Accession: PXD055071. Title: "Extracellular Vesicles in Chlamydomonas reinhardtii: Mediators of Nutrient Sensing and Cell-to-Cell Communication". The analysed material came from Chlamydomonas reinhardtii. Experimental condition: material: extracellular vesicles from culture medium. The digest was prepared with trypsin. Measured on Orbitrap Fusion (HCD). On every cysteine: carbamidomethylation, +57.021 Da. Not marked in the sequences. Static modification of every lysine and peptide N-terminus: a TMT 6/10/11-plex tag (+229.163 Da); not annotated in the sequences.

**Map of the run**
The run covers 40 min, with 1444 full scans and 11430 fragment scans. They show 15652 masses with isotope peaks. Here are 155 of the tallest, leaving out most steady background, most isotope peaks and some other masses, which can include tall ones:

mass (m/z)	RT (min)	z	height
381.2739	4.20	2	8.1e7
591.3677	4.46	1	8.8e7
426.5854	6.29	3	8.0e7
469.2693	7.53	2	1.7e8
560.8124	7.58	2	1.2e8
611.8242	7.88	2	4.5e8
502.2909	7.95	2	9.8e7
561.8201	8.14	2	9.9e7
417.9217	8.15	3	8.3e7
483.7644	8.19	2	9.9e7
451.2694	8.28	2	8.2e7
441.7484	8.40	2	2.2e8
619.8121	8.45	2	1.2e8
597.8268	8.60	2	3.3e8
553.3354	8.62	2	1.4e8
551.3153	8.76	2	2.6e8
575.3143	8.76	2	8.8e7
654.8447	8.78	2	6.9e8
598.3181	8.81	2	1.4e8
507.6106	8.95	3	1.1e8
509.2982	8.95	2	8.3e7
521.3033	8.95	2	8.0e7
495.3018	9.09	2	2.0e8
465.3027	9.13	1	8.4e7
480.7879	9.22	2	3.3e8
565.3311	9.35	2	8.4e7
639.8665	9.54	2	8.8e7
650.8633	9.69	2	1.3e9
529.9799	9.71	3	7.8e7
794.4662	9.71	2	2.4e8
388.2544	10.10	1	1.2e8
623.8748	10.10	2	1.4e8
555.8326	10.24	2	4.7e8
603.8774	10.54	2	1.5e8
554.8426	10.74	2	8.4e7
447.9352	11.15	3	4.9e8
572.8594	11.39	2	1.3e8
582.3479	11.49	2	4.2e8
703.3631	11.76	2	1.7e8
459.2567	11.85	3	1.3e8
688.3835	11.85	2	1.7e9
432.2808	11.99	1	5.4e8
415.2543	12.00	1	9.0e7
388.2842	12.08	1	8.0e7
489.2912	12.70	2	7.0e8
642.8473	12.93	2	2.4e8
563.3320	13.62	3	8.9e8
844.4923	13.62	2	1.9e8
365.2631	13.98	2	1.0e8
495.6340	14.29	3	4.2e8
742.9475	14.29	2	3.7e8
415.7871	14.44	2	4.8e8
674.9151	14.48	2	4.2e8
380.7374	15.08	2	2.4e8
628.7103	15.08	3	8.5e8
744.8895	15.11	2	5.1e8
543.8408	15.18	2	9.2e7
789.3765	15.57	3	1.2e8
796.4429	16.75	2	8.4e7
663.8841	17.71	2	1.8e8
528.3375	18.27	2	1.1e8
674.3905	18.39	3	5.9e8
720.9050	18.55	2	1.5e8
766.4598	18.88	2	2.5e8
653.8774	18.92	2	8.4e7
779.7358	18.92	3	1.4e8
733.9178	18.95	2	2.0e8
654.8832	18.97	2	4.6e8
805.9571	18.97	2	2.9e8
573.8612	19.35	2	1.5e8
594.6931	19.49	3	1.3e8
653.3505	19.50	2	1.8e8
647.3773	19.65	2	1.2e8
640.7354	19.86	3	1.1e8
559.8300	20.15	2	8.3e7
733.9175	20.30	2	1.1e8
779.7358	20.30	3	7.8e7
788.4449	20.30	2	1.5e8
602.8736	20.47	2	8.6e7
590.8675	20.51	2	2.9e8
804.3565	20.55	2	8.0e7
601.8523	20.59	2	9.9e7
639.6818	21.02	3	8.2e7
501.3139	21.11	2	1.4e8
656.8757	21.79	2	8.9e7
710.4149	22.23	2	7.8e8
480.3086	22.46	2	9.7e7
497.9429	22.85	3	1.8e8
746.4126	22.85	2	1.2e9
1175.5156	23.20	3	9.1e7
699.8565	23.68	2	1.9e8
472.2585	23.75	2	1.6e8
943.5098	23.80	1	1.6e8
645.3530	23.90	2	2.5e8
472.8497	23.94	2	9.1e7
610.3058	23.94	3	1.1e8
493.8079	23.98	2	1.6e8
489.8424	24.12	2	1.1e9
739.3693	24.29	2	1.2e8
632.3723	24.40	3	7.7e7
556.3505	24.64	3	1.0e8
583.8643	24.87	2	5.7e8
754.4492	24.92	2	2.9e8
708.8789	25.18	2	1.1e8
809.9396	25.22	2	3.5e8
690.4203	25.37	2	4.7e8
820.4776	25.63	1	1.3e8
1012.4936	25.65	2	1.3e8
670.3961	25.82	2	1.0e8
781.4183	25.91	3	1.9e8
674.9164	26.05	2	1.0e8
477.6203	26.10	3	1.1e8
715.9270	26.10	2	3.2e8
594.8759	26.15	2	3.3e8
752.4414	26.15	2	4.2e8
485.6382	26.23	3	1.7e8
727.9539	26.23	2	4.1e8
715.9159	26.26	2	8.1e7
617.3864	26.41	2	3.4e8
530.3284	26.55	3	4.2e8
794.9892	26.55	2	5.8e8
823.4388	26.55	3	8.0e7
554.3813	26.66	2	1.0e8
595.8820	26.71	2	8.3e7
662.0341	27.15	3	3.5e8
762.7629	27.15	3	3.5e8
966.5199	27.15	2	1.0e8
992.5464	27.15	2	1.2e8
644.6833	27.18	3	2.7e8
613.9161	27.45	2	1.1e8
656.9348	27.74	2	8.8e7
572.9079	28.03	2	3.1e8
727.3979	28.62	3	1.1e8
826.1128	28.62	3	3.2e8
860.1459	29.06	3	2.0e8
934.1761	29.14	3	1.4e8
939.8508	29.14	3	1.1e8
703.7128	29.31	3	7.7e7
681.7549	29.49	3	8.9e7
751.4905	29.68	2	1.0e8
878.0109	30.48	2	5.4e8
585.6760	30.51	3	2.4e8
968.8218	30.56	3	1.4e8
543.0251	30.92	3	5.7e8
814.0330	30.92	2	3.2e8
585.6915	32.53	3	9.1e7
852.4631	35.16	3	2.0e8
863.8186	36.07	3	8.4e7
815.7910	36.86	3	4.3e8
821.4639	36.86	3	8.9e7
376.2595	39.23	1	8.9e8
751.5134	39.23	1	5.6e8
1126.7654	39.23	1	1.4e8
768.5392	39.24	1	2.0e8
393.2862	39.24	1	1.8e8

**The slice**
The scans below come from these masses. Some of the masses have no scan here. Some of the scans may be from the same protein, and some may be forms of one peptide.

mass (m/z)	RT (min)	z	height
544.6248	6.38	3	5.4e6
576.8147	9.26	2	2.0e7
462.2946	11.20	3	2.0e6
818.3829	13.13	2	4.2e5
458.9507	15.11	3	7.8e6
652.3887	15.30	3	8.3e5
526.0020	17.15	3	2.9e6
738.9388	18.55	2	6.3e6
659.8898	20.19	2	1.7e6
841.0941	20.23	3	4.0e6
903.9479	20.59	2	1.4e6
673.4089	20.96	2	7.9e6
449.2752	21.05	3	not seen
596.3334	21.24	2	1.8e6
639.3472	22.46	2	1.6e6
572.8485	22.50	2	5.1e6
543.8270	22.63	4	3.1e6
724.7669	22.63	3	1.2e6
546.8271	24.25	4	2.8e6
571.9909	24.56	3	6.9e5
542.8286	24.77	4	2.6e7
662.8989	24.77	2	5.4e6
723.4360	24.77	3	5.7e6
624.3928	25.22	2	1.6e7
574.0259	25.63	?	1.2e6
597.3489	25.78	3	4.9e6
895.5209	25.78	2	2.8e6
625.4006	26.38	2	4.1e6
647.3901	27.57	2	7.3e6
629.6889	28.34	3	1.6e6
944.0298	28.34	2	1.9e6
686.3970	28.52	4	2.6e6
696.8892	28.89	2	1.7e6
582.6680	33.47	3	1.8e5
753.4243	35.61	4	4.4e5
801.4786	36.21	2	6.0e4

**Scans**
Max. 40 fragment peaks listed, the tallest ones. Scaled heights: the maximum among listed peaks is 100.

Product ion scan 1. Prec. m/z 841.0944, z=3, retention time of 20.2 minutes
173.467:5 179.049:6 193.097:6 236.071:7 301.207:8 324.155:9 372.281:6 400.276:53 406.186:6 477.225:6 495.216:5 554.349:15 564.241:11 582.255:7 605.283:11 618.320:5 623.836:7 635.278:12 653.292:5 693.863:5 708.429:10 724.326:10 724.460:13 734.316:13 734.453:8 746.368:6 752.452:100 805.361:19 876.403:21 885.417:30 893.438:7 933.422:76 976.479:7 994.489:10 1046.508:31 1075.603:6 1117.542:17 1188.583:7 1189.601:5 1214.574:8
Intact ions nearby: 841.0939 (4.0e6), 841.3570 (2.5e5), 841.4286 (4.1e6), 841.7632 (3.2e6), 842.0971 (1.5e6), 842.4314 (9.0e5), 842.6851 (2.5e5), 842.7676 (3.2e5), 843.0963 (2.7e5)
Hits:
1) AVPGPTPPEGGGSAALGAAEQACAR: 0.99
Explained peaks: 406.186 [y3], 477.225 [y4], 605.283 [y5], 805.361 [y7], 876.403 [y8], 933.422 [y9], 1046.508 [y10], 1117.542 [y11], 1188.583 [y12], 885.417 [y19^2+], 301.207 [b1], 400.276 [b2], 554.349 [b4], 752.452 [b6], 1075.603 [b9], 372.281 [a2], 724.460 [a6], 324.155 [internal PPE], 495.216 [internal PPEGGG]

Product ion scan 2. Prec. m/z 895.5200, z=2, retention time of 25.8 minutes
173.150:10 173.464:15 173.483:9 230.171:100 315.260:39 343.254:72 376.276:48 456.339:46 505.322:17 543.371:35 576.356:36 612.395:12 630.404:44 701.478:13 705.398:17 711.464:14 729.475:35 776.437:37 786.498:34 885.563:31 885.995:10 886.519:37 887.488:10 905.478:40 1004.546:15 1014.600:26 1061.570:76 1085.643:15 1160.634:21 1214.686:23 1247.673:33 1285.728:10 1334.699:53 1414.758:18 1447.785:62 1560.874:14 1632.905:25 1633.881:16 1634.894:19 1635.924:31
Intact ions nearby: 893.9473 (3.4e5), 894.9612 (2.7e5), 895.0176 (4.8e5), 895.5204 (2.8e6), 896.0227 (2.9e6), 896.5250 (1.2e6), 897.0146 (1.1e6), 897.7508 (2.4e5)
Hits:
1) ILSSVGVEAEAEK: 0.99
Explained peaks: 376.276 [y1], 505.322 [y2], 576.356 [y3], 705.398 [y4], 776.437 [y5], 905.478 [y6], 1004.546 [y7], 1061.570 [y8], 1160.634 [y9], 1247.673 [y10], 1334.699 [y11], 1447.785 [y12], 343.254 [b1], 456.339 [b2], 543.371 [b3], 630.404 [b4], 729.475 [b5], 786.498 [b6], 885.563 [b7], 1014.600 [b8], 1085.643 [b9], 1214.686 [b10], 1285.728 [b11], 1414.758 [b12], 612.395 [b4-H2O], 711.464 [b5-H2O], 315.260 [a1], 701.478 [a5], 886.519 [p-H2O^2+], 230.171 [intact tag]

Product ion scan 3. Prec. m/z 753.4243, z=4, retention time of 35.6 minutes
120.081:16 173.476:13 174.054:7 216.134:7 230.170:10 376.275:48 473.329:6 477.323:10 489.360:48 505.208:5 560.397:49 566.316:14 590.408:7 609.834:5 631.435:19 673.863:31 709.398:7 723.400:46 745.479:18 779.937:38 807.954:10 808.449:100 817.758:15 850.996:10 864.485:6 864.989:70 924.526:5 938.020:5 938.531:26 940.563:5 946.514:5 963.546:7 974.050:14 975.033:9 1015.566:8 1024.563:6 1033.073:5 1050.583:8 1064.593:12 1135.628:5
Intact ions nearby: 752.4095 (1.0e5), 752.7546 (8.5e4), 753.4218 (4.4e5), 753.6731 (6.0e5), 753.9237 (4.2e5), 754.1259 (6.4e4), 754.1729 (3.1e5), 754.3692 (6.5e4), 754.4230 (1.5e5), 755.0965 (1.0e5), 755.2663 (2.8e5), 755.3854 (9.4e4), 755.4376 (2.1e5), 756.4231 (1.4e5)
Hits:
1) ACKPTDSQVLGLFATW[Dioxidation]NAALK: 0.90
Explained peaks: 376.275 [y1], 489.360 [y2], 560.397 [y3], 631.435 [y4], 745.479 [y5], 963.546 [y6], 1064.593 [y7], 1135.628 [y8], 566.316 [b6^2+], 609.834 [b7^2+], 673.863 [b8^2+], 723.400 [b9^2+], 779.937 [b10^2+], 808.449 [b11^2+], 864.989 [b12^2+], 938.531 [b13^2+], 974.050 [b14^2+], 1024.563 [b15^2+], 946.514 [y6-NH3], 1015.566 [b15-H2O^2+], 505.208 [internal ATW[Dioxidation]N], 120.081 [immonium F], 230.170 [intact tag]

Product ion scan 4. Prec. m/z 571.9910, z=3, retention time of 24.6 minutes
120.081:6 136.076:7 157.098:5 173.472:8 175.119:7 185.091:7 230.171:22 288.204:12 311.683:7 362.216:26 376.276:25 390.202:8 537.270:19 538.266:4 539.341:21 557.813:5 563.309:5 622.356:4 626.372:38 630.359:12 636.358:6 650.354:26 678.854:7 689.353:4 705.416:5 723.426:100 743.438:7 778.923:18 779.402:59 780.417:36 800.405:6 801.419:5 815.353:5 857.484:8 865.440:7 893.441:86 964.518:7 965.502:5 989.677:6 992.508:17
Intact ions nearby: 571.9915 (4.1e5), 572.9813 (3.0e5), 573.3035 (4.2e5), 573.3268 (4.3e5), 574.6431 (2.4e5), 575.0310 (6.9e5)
Hits: unidentified

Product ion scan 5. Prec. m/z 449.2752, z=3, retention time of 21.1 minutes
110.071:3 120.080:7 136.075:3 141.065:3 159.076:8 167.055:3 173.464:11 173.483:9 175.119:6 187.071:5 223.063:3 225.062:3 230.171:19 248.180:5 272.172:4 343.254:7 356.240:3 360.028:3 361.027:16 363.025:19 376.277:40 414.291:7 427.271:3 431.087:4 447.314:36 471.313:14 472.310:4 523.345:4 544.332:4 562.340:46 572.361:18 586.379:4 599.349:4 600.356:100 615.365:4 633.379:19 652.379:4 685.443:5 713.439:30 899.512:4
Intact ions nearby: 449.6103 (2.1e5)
Hits:
1) LAGELADAK: 0.99
Explained peaks: 376.277 [y1], 447.314 [y2], 562.340 [y3], 633.379 [y4], 343.254 [b1], 414.291 [b2], 471.313 [b3], 600.356 [b4], 713.439 [b5], 899.512 [b7], 544.332 [y3-H2O], 615.365 [y4-H2O], 572.361 [a4], 685.443 [a5], 159.076 [internal GE-CO], 187.071 [internal GE], 230.171 [intact tag]

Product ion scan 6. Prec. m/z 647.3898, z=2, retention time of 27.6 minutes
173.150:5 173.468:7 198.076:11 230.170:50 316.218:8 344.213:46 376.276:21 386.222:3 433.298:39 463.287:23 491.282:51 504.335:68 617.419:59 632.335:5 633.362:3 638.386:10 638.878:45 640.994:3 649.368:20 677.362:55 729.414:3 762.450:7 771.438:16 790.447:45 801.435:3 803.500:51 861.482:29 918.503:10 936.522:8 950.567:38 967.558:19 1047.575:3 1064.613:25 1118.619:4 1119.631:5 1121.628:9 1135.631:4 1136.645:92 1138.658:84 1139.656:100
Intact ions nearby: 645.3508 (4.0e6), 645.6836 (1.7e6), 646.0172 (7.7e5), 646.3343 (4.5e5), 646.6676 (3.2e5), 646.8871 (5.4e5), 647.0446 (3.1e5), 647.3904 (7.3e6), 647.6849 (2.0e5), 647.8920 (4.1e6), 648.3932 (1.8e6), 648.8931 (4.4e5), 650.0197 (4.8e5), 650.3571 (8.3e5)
Hits:
1) NFWLAGK: 0.99
Explained peaks: 376.276 [y1], 433.298 [y2], 504.335 [y3], 617.419 [y4], 803.500 [y5], 950.567 [y6], 344.213 [b1], 491.282 [b2], 677.362 [b3], 790.447 [b4], 861.482 [b5], 918.503 [b6], 316.218 [a1], 463.287 [a2], 649.368 [a3], 762.450 [a4], 638.386 [p-H2O^2+], 638.878 [p-NH3^2+], 230.170 [intact tag]

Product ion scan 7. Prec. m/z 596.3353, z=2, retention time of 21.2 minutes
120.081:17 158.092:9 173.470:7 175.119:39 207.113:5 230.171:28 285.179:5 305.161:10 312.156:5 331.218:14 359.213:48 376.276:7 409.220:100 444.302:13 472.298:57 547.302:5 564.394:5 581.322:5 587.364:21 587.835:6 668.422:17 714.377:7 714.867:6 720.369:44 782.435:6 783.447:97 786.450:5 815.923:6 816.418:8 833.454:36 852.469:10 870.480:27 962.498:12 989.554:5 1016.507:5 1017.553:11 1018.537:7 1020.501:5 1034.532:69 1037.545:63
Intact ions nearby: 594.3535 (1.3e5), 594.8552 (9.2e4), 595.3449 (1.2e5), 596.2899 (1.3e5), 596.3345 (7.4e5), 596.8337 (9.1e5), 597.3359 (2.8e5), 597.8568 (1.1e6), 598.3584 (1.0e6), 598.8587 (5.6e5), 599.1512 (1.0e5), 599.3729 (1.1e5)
Hits:
1) ELPVDSFR: 0.99
Explained peaks: 175.119 [y1], 409.220 [y3], 720.369 [y6], 833.454 [y7], 359.213 [b1], 472.298 [b2], 668.422 [b4], 783.447 [b5], 870.480 [b6], 1017.553 [b7], 158.092 [y1-NH3], 305.161 [y2-NH3], 852.469 [b6-H2O], 331.218 [a1], 444.302 [a2], 989.554 [a7], 312.156 [internal PVD], 120.081 [immonium F], 230.171 [intact tag]

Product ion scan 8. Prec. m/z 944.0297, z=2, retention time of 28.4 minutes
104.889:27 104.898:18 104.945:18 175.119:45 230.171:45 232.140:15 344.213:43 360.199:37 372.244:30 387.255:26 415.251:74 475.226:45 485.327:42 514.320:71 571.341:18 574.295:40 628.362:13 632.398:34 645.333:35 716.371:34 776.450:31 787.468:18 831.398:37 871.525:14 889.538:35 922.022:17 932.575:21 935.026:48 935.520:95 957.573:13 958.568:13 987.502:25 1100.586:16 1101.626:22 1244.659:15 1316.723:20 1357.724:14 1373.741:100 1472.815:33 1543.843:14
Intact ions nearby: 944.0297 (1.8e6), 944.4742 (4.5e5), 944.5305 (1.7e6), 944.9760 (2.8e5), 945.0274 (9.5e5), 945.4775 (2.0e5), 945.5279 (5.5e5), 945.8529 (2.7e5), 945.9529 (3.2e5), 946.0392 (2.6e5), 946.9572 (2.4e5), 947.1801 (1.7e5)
Hits:
1) NAVGGGTGSGLGSLLLER: 0.99
Explained peaks: 175.119 [y1], 787.468 [y7], 957.573 [y9], 1101.626 [y11], 1316.723 [y14], 1373.741 [y15], 1472.815 [y16], 1543.843 [y17], 344.213 [b1], 415.251 [b2], 514.320 [b3], 571.341 [b4], 628.362 [b5], 987.502 [b10], 1100.586 [b11], 1357.724 [b14], 387.255 [a2], 935.026 [p-H2O^2+], 935.520 [p-NH3^2+], 230.171 [intact tag], 958.568 [y9 isotope]

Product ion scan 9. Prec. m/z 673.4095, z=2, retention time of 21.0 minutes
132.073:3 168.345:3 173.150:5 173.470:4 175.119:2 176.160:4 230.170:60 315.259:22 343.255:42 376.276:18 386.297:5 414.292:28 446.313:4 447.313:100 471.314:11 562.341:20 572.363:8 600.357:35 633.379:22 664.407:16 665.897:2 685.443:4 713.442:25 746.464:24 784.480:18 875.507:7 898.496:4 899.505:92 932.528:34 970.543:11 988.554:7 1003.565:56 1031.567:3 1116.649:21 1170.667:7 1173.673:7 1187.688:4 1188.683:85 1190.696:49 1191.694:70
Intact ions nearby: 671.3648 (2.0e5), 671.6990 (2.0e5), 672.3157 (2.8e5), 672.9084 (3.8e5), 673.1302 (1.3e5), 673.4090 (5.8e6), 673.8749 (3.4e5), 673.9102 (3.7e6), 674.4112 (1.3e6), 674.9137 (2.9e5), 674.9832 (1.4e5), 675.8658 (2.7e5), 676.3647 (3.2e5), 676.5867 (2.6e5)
Same neutral mass as scan 5, at another charge and at about the same time. Shared peaks include that scan's b3, b4, b5, b7, y1, y2, y3 and y4.
Hits:
1) LAGELADAK: 0.99
Explained peaks: 376.276 [y1], 447.313 [y2], 562.341 [y3], 633.379 [y4], 746.464 [y5], 875.507 [y6], 932.528 [y7], 1003.565 [y8], 343.255 [b1], 414.292 [b2], 471.314 [b3], 600.357 [b4], 713.442 [b5], 784.480 [b6], 899.505 [b7], 970.543 [b8], 315.259 [a1], 386.297 [a2], 572.363 [a4], 685.443 [a5], 664.407 [p-H2O^2+], 230.170 [intact tag]

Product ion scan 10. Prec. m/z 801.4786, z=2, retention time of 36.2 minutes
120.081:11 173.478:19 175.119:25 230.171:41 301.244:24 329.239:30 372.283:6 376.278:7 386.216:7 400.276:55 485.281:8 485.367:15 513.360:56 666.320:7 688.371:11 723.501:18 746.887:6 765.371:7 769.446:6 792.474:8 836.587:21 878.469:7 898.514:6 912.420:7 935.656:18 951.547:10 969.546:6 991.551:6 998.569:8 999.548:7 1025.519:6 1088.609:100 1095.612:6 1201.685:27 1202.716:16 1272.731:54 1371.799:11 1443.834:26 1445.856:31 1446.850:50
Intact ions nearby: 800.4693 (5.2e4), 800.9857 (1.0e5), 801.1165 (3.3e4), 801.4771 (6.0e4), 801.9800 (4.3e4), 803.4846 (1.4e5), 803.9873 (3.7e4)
Hits:
1) VALPLLVFQSER isolated at M+1: 0.90
Explained peaks: 175.119 [y1], 666.320 [y5], 878.469 [y7], 991.551 [y8], 1088.609 [y9], 1201.685 [y10], 1272.731 [y11], 329.239 [b1], 400.276 [b2], 513.360 [b3], 723.501 [b5], 836.587 [b6], 935.656 [b7], 301.244 [a1], 372.283 [a2], 485.367 [a3], 792.474 [p-NH3^2+], 120.081 [immonium F], 230.171 [intact tag]

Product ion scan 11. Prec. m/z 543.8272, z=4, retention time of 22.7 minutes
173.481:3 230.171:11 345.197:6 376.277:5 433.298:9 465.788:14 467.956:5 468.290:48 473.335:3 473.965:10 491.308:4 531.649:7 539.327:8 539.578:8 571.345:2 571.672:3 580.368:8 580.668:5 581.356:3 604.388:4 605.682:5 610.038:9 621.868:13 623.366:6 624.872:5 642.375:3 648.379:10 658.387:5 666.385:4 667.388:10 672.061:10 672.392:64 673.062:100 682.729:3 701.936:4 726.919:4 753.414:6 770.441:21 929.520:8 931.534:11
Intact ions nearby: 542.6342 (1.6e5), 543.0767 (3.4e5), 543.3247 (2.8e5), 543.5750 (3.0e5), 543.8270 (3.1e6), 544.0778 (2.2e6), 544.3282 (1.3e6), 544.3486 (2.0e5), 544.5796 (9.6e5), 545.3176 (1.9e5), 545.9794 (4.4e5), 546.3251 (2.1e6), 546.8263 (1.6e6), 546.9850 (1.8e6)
Hits:
1) DLKDKDW[Trp->Kynurenin]FGK: 0.90
Explained peaks: 376.277 [y1], 433.298 [y2], 580.368 [y3], 770.441 [y4], 621.868 [y6^2+], 610.038 [y9^3+], 345.197 [b1], 465.788 [b4^2+], 701.936 [b6^2+], 468.290 [b6^3+], 531.649 [b7^3+], 580.668 [b8^3+], 753.414 [y4-NH3], 539.327 [p-H2O^4+], 230.171 [intact tag], 539.578 [p-H2O^4+ isotope]

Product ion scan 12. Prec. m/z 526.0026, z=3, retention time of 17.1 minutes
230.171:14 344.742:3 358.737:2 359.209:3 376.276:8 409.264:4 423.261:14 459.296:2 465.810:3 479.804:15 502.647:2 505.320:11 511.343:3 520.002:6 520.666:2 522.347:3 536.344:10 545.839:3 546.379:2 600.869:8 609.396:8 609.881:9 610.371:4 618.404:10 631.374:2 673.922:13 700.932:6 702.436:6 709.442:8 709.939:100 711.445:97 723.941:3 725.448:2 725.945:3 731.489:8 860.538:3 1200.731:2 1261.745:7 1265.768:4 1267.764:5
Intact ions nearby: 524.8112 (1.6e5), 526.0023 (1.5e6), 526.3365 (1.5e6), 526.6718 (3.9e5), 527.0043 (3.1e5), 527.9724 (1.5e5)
Hits:
1) EKELIEK: 0.75
2) EKEIIEK: 0.25
Mass alone cannot separate the I and L versions.
Explained peaks (best match): 376.276 [y1], 505.320 [y2], 618.404 [y3], 731.489 [y4], 860.538 [y5], 609.396 [y6^2+], 359.209 [b1], 358.737 [b2^2+], 423.261 [b3^2+], 479.804 [b4^2+], 536.344 [b5^2+], 1200.731 [b6], 600.869 [b6^2+], 520.002 [p-H2O^3+], 230.171 [intact tag]

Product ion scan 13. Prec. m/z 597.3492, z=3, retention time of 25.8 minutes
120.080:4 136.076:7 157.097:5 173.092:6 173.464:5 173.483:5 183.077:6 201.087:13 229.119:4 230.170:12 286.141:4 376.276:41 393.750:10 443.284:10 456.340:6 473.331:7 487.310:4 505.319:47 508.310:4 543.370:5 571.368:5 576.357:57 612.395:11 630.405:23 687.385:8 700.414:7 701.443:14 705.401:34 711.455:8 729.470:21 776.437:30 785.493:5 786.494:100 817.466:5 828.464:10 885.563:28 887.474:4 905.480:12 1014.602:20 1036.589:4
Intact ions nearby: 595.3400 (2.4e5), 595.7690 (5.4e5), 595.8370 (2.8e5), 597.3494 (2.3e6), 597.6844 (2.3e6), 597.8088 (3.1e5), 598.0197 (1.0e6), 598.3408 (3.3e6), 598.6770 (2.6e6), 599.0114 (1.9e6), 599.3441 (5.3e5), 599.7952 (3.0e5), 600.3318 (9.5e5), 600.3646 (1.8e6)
The same neutral mass as scan 2, at another charge and at about the same time. Shared peaks include that scan's b7, b8, y1, y2, y3, y4, y5 and y6.
Hits:
1) ILSSVGVEAEAEK: 0.99
Explained peaks: 376.276 [y1], 505.319 [y2], 576.357 [y3], 705.401 [y4], 776.437 [y5], 905.480 [y6], 456.340 [b2], 543.370 [b3], 630.405 [b4], 729.470 [b5], 786.494 [b6], 885.563 [b7], 1014.602 [b8], 487.310 [y2-H2O], 687.385 [y4-H2O], 887.474 [y6-H2O], 612.395 [b4-H2O], 711.455 [b5-H2O], 157.097 [internal VG], 173.092 [internal EA-CO], 183.077 [internal EA-H2O], 201.087 [internal EA], 229.119 [internal VE], 286.141 [internal GVE], 230.170 [intact tag]
Probably co-isolated: DLIEQYTPEVK (3+), giving 571.368 [b3], 700.414 [b4], 701.443 [y4], 828.464 [b5]

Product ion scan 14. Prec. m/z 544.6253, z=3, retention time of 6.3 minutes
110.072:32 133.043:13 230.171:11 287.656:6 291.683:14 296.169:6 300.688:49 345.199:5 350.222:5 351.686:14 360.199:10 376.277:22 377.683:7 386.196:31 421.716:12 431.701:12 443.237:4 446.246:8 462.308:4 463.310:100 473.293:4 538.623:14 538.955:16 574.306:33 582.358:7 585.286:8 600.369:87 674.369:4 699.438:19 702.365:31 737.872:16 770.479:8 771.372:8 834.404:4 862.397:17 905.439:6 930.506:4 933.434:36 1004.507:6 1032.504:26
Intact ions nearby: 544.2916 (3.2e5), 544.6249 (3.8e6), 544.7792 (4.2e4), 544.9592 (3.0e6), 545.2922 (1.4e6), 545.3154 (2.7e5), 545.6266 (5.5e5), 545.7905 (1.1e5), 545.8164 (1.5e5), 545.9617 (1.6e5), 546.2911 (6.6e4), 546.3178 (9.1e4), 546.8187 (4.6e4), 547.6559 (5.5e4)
Hits:
1) DTQQCAVHSK: 0.99
Explained peaks: 376.277 [y1], 463.310 [y2], 600.369 [y3], 300.688 [y3^2+], 699.438 [y4], 350.222 [y4^2+], 770.479 [y5], 930.506 [y6], 345.199 [b1], 446.246 [b2], 574.306 [b3], 702.365 [b4], 862.397 [b5], 933.434 [b6], 1032.504 [b7], 585.286 [b8^2+], 582.358 [y3-H2O], 291.683 [y3-H2O^2+], 674.369 [a4], 834.404 [a5], 905.439 [a6], 1004.507 [a7], 538.623 [p-H2O^3+], 538.955 [p-NH3^3+], 110.072 [immonium H], 133.043 [immonium C(cam)], 230.171 [intact tag]

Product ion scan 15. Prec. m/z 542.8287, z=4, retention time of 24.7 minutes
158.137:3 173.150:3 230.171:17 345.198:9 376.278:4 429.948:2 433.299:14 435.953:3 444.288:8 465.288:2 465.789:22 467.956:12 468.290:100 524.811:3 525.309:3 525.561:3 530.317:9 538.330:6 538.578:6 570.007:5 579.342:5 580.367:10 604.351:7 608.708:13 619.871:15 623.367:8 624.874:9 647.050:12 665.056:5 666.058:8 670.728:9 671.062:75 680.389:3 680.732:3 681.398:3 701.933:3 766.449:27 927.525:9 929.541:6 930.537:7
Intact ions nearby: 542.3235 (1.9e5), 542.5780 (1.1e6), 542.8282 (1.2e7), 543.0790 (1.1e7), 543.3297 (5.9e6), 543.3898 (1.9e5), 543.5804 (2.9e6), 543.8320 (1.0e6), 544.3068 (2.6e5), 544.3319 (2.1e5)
Compared with scan 11, the neutral mass is about 3.99 Da lighter. Recurring here: that scan's b1, b4^2+, b6^2+, b6^3+, y1, y2 and y3. Moved by the same mass, divided by the ion's charge: scan 11's b7^3+ to 530.317, b8^3+ to 579.342, y4 to 766.449, y6^2+ to 619.871, y9^3+ to 608.708.
Hits:
1) DLKDKDWFGK: 0.99
Explained peaks: 376.278 [y1], 433.299 [y2], 580.367 [y3], 766.449 [y4], 619.871 [y6^2+], 608.708 [y9^3+], 345.198 [b1], 465.789 [b4^2+], 429.948 [b5^3+], 701.933 [b6^2+], 468.290 [b6^3+], 530.317 [b7^3+], 579.342 [b8^3+], 538.330 [p-H2O^4+], 538.578 [p-NH3^4+], 230.171 [intact tag]

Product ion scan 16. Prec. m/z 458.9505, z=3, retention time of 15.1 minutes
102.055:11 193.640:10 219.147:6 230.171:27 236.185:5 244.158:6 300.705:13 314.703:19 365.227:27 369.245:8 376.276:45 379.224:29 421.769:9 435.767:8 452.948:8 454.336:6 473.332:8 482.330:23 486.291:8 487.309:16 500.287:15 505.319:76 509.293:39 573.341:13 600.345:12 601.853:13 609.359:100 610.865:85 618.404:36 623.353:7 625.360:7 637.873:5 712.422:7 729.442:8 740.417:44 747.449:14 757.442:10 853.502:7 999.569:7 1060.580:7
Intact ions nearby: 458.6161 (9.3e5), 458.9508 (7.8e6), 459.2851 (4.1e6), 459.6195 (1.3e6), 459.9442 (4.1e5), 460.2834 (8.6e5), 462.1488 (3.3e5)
Hits:
1) RLEELEK: 0.99
Explained peaks: 376.276 [y1], 505.319 [y2], 618.404 [y3], 747.449 [y4], 193.640 [b1^2+], 314.703 [b3^2+], 757.442 [b4], 379.224 [b4^2+], 435.767 [b5^2+], 999.569 [b6], 500.287 [b6^2+], 487.309 [y2-H2O], 244.158 [y2-H2O^2+], 729.442 [y4-H2O], 482.330 [b2-NH3], 740.417 [b4-NH3], 853.502 [b5-NH3], 452.948 [p-H2O^3+], 102.055 [immonium E], 230.171 [intact tag]

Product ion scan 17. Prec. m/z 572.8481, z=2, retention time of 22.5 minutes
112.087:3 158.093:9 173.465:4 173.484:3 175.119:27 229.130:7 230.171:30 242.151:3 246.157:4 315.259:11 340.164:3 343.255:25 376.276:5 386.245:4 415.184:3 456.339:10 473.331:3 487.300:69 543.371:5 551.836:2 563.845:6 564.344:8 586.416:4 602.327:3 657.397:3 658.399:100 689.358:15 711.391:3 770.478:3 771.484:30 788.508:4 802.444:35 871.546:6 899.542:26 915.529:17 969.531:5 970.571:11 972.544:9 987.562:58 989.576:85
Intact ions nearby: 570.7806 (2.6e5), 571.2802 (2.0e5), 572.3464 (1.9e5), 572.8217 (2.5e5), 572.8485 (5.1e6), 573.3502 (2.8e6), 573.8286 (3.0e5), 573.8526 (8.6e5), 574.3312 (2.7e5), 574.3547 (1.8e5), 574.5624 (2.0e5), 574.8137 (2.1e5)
Hits:
1) LLSDLQAR: 0.99
Explained peaks: 175.119 [y1], 246.157 [y2], 487.300 [y4], 602.327 [y5], 689.358 [y6], 802.444 [y7], 343.255 [b1], 456.339 [b2], 543.371 [b3], 658.399 [b4], 771.484 [b5], 899.542 [b6], 970.571 [b7], 158.093 [y1-NH3], 229.130 [y2-NH3], 315.259 [a1], 871.546 [a6], 563.845 [p-H2O^2+], 242.151 [internal LQ], 112.087 [immonium R-NH3], 230.171 [intact tag], 564.344 [p-H2O^2+ isotope]

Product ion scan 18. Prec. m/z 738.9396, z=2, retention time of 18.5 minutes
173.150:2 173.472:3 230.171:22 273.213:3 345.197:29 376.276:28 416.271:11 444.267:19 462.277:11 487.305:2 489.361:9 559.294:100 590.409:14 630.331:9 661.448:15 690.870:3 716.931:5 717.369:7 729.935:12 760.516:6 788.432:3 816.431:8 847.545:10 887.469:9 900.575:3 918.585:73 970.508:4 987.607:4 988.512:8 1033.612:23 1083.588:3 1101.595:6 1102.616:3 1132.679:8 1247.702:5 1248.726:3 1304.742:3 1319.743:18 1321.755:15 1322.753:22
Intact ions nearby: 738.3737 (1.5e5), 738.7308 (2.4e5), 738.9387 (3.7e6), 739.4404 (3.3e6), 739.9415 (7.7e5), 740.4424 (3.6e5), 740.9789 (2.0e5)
Hits:
1) DVN[Deamidated]ASVATIK: 0.99
Explained peaks: 376.276 [y1], 489.361 [y2], 590.409 [y3], 661.448 [y4], 760.516 [y5], 847.545 [y6], 918.585 [y7], 1033.612 [y8], 1132.679 [y9], 345.197 [b1], 444.267 [b2], 559.294 [b3], 630.331 [b4], 717.369 [b5], 816.431 [b6], 887.469 [b7], 988.512 [b8], 1101.595 [b9], 900.575 [y7-H2O], 970.508 [b8-H2O], 1083.588 [b9-H2O], 416.271 [a2], 788.432 [a6], 729.935 [p-H2O^2+], 230.171 [intact tag]

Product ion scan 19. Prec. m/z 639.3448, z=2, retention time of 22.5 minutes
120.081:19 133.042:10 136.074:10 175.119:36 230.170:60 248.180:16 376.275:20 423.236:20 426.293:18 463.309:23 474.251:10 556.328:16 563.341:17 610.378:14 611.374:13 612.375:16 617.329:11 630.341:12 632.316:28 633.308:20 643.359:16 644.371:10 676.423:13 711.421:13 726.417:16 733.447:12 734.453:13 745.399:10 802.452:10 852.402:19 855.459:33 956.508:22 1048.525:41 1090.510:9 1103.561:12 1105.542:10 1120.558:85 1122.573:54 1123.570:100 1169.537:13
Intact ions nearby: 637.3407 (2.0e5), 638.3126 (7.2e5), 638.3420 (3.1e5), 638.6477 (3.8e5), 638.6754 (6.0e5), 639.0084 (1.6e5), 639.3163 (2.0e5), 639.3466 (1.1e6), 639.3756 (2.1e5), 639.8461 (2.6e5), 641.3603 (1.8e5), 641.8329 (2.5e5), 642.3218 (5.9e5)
Hits:
1) PVWNETFR: 0.99
Explained peaks: 175.119 [y1], 423.236 [y3], 852.402 [y6], 426.293 [b2], 612.375 [b3], 726.417 [b4], 855.459 [b5], 956.508 [b6], 630.341 [p-H2O^2+], 120.081 [immonium F], 230.170 [intact tag]

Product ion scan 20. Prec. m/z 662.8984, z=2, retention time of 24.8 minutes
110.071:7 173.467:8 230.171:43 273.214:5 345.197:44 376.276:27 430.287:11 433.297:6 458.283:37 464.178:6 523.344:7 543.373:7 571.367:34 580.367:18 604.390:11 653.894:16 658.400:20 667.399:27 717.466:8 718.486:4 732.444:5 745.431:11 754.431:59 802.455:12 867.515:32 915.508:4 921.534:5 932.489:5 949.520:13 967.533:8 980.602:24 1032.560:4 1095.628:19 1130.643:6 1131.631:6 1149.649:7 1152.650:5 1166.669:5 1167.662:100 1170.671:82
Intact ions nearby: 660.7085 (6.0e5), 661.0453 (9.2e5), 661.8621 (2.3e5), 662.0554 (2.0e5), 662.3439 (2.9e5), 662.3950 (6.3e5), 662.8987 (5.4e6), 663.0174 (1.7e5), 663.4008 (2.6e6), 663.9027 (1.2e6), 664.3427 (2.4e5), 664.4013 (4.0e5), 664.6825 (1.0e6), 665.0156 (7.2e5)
Hits:
1) DLLSSGFK: 0.99
Explained peaks: 376.276 [y1], 523.344 [y2], 580.367 [y3], 667.399 [y4], 754.431 [y5], 867.515 [y6], 980.602 [y7], 345.197 [b1], 458.283 [b2], 571.367 [b3], 658.400 [b4], 745.431 [b5], 802.455 [b6], 949.520 [b7], 430.287 [a2], 543.373 [a3], 653.894 [p-H2O^2+], 230.171 [intact tag]

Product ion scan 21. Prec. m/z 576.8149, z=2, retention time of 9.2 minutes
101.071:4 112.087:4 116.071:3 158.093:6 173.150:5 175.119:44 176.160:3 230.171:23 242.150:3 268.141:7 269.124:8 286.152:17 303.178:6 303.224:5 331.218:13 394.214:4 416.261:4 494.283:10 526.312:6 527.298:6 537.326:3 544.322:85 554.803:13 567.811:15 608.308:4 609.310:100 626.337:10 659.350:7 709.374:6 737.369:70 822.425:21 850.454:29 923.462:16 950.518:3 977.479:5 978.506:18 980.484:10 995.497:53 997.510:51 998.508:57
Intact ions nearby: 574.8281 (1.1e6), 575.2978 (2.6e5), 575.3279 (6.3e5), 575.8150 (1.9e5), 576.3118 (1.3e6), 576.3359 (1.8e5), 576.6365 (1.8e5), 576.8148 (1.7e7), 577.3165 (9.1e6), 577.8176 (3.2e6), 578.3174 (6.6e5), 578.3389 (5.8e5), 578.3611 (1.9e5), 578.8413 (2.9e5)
Hits:
1) TYDQIQR: 0.99
Explained peaks: 175.119 [y1], 303.178 [y2], 416.261 [y3], 544.322 [y4], 659.350 [y5], 331.218 [b1], 494.283 [b2], 609.310 [b3], 737.369 [b4], 850.454 [b5], 978.506 [b6], 158.093 [y1-NH3], 286.152 [y2-NH3], 526.312 [y4-H2O], 527.298 [y4-NH3], 303.224 [a1], 709.374 [a4], 950.518 [a6], 567.811 [p-H2O^2+], 242.150 [internal QI], 101.071 [immonium Q], 112.087 [immonium R-NH3], 230.171 [intact tag]

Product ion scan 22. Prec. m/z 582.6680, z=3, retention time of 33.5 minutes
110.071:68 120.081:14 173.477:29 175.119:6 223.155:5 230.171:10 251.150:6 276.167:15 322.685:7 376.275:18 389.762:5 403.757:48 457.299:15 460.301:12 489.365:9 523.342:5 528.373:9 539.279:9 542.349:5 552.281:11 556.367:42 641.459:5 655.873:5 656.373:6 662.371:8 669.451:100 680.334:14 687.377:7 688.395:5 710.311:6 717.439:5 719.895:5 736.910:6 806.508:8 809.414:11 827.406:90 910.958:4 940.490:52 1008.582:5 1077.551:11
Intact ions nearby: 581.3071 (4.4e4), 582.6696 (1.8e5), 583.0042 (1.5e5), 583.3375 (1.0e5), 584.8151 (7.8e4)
Hits:
1) VAGVLHIFQFETR: 0.99
Explained peaks: 175.119 [y1], 276.167 [y2], 552.281 [y4], 680.334 [y5], 827.406 [y6], 940.490 [y7], 1077.551 [y8], 539.279 [y8^2+], 457.299 [b3], 556.367 [b4], 669.451 [b5], 806.508 [b6], 403.757 [b6^2+], 460.301 [b7^2+], 528.373 [a4], 641.459 [a5], 223.155 [internal LH-CO], 251.150 [internal LH], 110.071 [immonium H], 120.081 [immonium F], 230.171 [intact tag]

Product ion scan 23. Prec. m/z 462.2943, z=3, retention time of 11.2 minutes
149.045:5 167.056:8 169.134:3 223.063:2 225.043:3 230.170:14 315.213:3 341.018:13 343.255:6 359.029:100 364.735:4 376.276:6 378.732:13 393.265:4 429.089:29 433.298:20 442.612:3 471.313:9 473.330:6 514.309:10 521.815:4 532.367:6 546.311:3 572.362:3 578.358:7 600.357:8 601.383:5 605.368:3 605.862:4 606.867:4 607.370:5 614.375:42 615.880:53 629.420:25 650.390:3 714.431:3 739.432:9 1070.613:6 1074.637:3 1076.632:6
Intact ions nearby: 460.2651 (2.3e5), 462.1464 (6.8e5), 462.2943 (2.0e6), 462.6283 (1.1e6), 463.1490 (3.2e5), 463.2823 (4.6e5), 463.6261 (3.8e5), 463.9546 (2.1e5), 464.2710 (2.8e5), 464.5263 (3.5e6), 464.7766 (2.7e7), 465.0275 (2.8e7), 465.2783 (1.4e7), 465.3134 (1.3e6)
Hits:
1) LQERPVGK: 0.99
Explained peaks: 376.276 [y1], 433.298 [y2], 532.367 [y3], 629.420 [y4], 315.213 [y4^2+], 393.265 [y5^2+], 521.815 [y7^2+], 343.255 [b1], 471.313 [b2], 600.357 [b3], 378.732 [b4^2+], 739.432 [b4-NH3], 572.362 [a3], 230.170 [intact tag]

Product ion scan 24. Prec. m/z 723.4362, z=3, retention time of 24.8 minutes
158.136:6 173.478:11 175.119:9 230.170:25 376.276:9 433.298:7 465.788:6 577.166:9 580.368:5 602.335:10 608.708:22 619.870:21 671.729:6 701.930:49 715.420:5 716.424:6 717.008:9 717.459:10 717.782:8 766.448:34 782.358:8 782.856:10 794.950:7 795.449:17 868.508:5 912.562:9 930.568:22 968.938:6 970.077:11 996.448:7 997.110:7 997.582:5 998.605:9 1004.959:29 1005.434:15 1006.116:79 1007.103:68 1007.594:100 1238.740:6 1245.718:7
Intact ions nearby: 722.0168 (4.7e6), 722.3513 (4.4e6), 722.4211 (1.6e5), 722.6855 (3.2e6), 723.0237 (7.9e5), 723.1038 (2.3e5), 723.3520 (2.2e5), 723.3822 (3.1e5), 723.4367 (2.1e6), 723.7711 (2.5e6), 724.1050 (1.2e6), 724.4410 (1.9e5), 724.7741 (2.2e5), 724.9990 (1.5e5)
Same neutral mass as scan 15, in a different charge state and at about the same time. The peaks in common include scan 15's b4^2+, b6^2+, y1, y2, y3, y4, y6^2+ and y9^3+.
Hits:
1) DLKDKDWFGK: 0.99
Explained peaks: 376.276 [y1], 433.298 [y2], 580.368 [y3], 766.448 [y4], 1238.740 [y6], 619.870 [y6^2+], 912.562 [y9^2+], 608.708 [y9^3+], 930.568 [b4], 465.788 [b4^2+], 701.930 [b6^2+], 868.508 [b8^2+], 230.170 [intact tag]

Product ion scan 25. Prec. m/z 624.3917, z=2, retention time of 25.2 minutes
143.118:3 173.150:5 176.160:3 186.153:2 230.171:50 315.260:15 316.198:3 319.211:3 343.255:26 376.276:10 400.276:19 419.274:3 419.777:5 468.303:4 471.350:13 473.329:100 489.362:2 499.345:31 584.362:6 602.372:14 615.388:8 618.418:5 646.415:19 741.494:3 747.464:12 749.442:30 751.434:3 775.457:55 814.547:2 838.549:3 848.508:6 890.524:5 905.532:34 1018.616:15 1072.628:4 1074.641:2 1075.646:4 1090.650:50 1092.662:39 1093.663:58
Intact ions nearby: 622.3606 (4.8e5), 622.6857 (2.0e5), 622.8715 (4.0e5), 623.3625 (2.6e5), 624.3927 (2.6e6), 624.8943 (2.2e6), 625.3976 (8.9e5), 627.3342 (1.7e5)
Hits:
1) LGVFEPK: 0.99
Explained peaks: 376.276 [y1], 473.329 [y2], 602.372 [y3], 749.442 [y4], 848.508 [y5], 905.532 [y6], 343.255 [b1], 400.276 [b2], 499.345 [b3], 646.415 [b4], 775.457 [b5], 584.362 [y3-H2O], 315.260 [a1], 471.350 [a3], 618.418 [a4], 747.464 [a5], 615.388 [p-H2O^2+], 230.171 [intact tag]

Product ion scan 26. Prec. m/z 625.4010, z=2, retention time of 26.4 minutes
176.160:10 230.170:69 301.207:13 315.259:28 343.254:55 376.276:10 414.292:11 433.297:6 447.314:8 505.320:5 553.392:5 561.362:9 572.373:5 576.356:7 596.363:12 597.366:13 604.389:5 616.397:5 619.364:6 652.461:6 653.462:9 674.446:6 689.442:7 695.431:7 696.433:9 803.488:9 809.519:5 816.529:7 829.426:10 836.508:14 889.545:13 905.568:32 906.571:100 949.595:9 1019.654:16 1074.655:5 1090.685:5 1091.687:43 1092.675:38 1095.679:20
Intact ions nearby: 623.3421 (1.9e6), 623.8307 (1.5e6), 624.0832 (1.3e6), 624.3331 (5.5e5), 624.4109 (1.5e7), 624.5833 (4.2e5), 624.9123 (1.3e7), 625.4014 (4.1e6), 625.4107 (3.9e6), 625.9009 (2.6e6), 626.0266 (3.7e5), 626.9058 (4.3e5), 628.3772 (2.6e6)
Hits:
1) AIFLEAK: 0.99
Explained peaks: 376.276 [y1], 447.314 [y2], 576.356 [y3], 689.442 [y4], 836.508 [y5], 949.595 [y6], 301.207 [b1], 414.292 [b2], 561.362 [b3], 674.446 [b4], 803.488 [b5], 616.397 [p-H2O^2+], 230.170 [intact tag]

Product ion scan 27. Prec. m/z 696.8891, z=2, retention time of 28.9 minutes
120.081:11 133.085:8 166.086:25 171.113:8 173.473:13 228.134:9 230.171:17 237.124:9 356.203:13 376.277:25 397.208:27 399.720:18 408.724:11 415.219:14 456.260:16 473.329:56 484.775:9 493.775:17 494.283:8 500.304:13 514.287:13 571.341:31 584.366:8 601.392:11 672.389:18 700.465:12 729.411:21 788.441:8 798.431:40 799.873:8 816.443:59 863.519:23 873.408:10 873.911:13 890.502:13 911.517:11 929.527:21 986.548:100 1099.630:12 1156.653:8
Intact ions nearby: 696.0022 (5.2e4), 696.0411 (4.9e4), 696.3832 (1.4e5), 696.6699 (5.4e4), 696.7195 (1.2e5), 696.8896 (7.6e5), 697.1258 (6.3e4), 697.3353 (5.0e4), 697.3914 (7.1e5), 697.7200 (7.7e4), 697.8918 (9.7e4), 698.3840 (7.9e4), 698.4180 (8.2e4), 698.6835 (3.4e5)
Hits:
1) AQAATGSLGLGAF: 0.99
Explained peaks: 166.086 [y1], 237.124 [y2], 500.304 [b3], 571.341 [b4], 672.389 [b5], 729.411 [b6], 816.443 [b7], 929.527 [b8], 986.548 [b9], 1099.630 [b10], 1156.653 [b11], 798.431 [b7-H2O], 911.517 [b8-H2O], 171.113 [internal LG], 228.134 [internal GLG], 120.081 [immonium F], 230.171 [intact tag]

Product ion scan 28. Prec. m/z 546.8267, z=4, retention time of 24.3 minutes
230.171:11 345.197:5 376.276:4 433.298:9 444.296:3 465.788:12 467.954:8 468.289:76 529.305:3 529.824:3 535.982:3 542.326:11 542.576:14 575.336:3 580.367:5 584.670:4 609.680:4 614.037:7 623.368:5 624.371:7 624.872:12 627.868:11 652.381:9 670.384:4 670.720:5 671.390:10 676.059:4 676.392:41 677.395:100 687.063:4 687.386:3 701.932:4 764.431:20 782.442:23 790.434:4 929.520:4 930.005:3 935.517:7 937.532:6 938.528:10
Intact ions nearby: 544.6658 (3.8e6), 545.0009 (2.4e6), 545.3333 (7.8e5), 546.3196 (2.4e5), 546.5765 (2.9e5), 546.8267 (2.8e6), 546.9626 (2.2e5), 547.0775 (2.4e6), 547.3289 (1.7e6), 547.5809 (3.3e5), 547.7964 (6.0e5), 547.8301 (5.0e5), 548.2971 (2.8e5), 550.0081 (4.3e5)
Compared with scan 24, this peptide measures about 15.99 Da heavier. Shared peaks include scan 24's b4^2+, b6^2+, y1, y2 and y3. Shifted by that mass, divided by the ion's charge: that scan's y4 to 782.442, y6^2+ to 627.868, y9^3+ to 614.037.
Hits:
1) DLKDKDW[Oxidation]FGK: 0.90
Explained peaks: 376.276 [y1], 433.298 [y2], 580.367 [y3], 782.442 [y4], 627.868 [y6^2+], 614.037 [y9^3+], 345.197 [b1], 465.788 [b4^2+], 701.932 [b6^2+], 468.289 [b6^3+], 584.670 [b8^3+], 764.431 [y4-H2O], 542.326 [p-H2O^4+], 542.576 [p-NH3^4+], 230.171 [intact tag]

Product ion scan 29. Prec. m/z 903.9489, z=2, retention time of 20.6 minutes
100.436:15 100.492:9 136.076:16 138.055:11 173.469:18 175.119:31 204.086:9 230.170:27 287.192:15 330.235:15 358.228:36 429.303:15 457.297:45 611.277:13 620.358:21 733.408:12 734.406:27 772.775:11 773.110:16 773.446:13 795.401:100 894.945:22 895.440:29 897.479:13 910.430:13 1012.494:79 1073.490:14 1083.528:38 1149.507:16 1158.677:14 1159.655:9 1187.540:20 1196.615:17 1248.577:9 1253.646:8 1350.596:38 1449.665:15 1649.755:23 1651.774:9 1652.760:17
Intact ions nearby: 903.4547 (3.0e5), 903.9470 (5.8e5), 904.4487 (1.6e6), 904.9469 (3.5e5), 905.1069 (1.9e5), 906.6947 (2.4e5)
Hits:
1) GAVYNYDAIGSYER: 0.99
Explained peaks: 175.119 [y1], 611.277 [y5], 795.401 [y7], 910.430 [y8], 1073.490 [y9], 1187.540 [y10], 1350.596 [y11], 1449.665 [y12], 287.192 [b1], 358.228 [b2], 457.297 [b3], 620.358 [b4], 734.406 [b5], 1012.494 [b7], 1083.528 [b8], 1196.615 [b9], 1253.646 [b10], 330.235 [a2], 429.303 [a3], 894.945 [p-H2O^2+], 895.440 [p-NH3^2+], 136.076 [immonium Y], 230.170 [intact tag]

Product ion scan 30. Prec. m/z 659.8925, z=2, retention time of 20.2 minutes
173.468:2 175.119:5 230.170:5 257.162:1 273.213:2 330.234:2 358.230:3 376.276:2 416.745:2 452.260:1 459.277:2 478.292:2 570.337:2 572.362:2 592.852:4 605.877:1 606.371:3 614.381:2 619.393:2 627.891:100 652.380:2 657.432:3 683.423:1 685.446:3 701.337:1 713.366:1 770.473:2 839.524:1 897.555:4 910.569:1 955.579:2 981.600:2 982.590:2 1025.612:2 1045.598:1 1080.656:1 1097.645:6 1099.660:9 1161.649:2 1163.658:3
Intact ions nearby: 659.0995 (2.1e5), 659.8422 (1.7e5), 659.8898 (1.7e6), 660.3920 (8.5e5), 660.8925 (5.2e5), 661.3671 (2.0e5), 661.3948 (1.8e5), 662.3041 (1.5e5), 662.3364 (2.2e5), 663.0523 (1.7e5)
Hits:
1) QTLLM[Oxidation]AAAVR: 0.90
Explained peaks: 175.119 [y1], 358.230 [b1], 459.277 [b2], 572.362 [b3], 685.446 [b4], 1045.598 [b8], 257.162 [y2-NH3], 570.337 [y6-CH4SO], 683.423 [y7-CH4SO], 897.555 [y9-CH4SO], 839.524 [b6-CH4SO], 981.600 [b8-CH4SO], 330.234 [a1], 627.891 [p-CH4SO^2+], 230.170 [intact tag]

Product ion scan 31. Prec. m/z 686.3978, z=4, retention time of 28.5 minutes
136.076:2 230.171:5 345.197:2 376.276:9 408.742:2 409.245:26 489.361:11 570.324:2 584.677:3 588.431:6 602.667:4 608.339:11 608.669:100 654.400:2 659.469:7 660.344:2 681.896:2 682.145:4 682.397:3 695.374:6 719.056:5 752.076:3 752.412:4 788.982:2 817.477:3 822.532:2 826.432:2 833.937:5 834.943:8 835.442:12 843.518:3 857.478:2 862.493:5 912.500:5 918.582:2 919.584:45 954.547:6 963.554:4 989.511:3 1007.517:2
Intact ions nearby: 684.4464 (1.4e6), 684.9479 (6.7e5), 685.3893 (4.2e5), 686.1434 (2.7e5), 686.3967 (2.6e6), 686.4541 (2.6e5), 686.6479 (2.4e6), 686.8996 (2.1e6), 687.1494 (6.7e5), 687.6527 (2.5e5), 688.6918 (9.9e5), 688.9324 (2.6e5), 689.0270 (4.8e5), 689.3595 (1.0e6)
Hits:
1) DKDW[Oxidation]FGKQDPYAVLK: 0.70
Explained peaks: 376.276 [y1], 489.361 [y2], 588.431 [y3], 659.469 [y4], 822.532 [y5], 919.584 [y6], 788.982 [y10^2+], 963.554 [y12^2+], 345.197 [b1], 817.477 [b3], 409.245 [b3^2+], 570.324 [b8^3+], 912.500 [b9^2+], 608.669 [b9^3+], 695.374 [b11^3+], 719.056 [b12^3+], 752.076 [b13^3+], 954.547 [y12-H2O^2+], 681.896 [p-H2O^4+], 682.145 [p-NH3^4+], 136.076 [immonium Y], 230.171 [intact tag], 682.397 [p-NH3^4+ isotope], 752.412 [b13^3+ isotope]

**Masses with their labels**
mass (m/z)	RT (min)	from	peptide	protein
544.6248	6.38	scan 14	DTQQCAVHSK	C2 domain-containing protein (A0A2K3E2Y6)
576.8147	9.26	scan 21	TYDQIQR	Tyrosine-protein kinase ephrin type A/B receptor-like domain-containing protein (A0A2K3DRK8)
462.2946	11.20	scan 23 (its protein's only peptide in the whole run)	LQERPVGK	iar1 (rests on one peptide)
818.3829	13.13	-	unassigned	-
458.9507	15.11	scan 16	RLEELEK	Uncharacterized protein (A0A2K3DNX1)
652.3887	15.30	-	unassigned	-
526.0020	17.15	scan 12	EKELIEK (I or L uncertain)	Uncharacterized protein (A0A2K3DNX1)
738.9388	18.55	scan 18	DVN[Deamidated]ASVATIK	TUBA1 (or a close relative)
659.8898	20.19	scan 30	QTLLM[Oxidation]AAAVR	Uncharacterized protein (A0A2K3DTS5)
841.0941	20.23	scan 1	AVPGPTPPEGGGSAALGAAEQACAR	Uncharacterized protein (A0A2K3DTS5)
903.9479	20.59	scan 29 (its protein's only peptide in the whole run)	GAVYNYDAIGSYER	Proteasome subunit beta (A0A2K3CN11) (rests on one peptide)
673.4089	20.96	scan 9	LAGELADAK	Uncharacterized protein (A0A2K3DNX1)
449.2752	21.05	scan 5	LAGELADAK	Uncharacterized protein (A0A2K3DNX1)
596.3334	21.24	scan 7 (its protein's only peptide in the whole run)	ELPVDSFR	Protein kinase domain-containing protein (A0A2K3DXF0) (rests on one peptide)
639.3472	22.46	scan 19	PVWNETFR	C2 domain-containing protein (A0A2K3E2Y6)
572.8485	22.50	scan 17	LLSDLQAR	Uncharacterized protein (A0A2K3DTS5)
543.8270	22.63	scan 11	DLKDKDW[Trp->Kynurenin]FGK	C2 domain-containing protein (A0A2K3E2Y6)
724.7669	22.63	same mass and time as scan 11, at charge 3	DLKDKDW[Trp->Kynurenin]FGK	C2 domain-containing protein (A0A2K3E2Y6)
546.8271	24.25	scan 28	DLKDKDW[Oxidation]FGK	C2 domain-containing protein (A0A2K3E2Y6)
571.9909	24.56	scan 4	unassigned	-
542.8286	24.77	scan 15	DLKDKDWFGK	C2 domain-containing protein (A0A2K3E2Y6)
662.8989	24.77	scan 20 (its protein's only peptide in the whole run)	DLLSSGFK	Uncharacterized protein (A0A2K3E0L8) (rests on one peptide)
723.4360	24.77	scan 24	DLKDKDWFGK	C2 domain-containing protein (A0A2K3E2Y6)
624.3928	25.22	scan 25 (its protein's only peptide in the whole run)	LGVFEPK	Nucleolar protein 56 (A0A2K3D4E7) (rests on one peptide)
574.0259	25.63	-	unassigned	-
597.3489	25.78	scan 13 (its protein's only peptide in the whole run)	ILSSVGVEAEAEK	Uncharacterized protein (A8J0R4) (rests on one peptide)
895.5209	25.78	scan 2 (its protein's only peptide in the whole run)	ILSSVGVEAEAEK	Uncharacterized protein (A8J0R4) (rests on one peptide)
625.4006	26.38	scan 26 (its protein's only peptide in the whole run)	AIFLEAK	Uncharacterized protein (A0A2K3DF49) (rests on one peptide)
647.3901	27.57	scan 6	NFWLAGK	Tyrosine-protein kinase ephrin type A/B receptor-like domain-containing protein (A0A2K3DRK8)
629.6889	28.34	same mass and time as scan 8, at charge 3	NAVGGGTGSGLGSLLLER	TUBA1 (or a close relative)
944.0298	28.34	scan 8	NAVGGGTGSGLGSLLLER	TUBA1 (or a close relative)
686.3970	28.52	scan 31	DKDW[Oxidation]FGKQDPYAVLK (uncertain)	C2 domain-containing protein (A0A2K3E2Y6), if the peptide is right
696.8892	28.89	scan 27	AQAATGSLGLGAF	Tyrosine-protein kinase ephrin type A/B receptor-like domain-containing protein (A0A2K3DRK8)
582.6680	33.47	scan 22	VAGVLHIFQFETR	Uncharacterized protein (A0A2K3DNX1)
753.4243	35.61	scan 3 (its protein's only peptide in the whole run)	ACKPTDSQVLGLFATW[Dioxidation]NAALK	Calcium/calmodulin-dependent protein kinase II association-domain domain-containing protein (A0A2K3CTK5) (rests on one peptide)
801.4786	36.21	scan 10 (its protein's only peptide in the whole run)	VALPLLVFQSER isolated at M+1	Serine aminopeptidase S33 domain-containing protein (A0A2K3DE38) (rests on one peptide)

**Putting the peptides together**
- Scans 1, 17 and 30: 3 peptides of Uncharacterized protein (CHLRE_04g215250v5, A0A2K3DTS5). These scans cover residues 1441-1448, 1660-1669 and 1891-1915 of its 2462 residues.
- Scans 5, 9, 12, 16 and 22: 4 peptides of Uncharacterized protein (CHLRE_06g278125v5, A0A2K3DNX1). These scans cover residues 519-531, 615-623, 722-728 and 824-830 of its 1238 residues.
- Scans 6, 21 and 27: 3 peptides of Tyrosine-protein kinase ephrin type A/B receptor-like domain-containing protein (CHLRE_06g309900v5, A0A2K3DRK8). These scans cover residues 132-138, 256-268 and 433-439 of its 928 residues.
- Scans 8 and 18: 2 peptides of Tubulin alpha-1 chain (TUBA1, P09204). These scans cover residues 139-156 and 327-336 of its 451 residues. Each could also come from a close relative.
- Scans 11, 14, 15, 19, 24 and 28: 3 peptides of C2 domain-containing protein (CHLRE_02g110350v5, A0A2K3E2Y6). These scans cover residues 17-26, 52-59 and 99-108 of its 278 residues. Scan 31 may belong here too.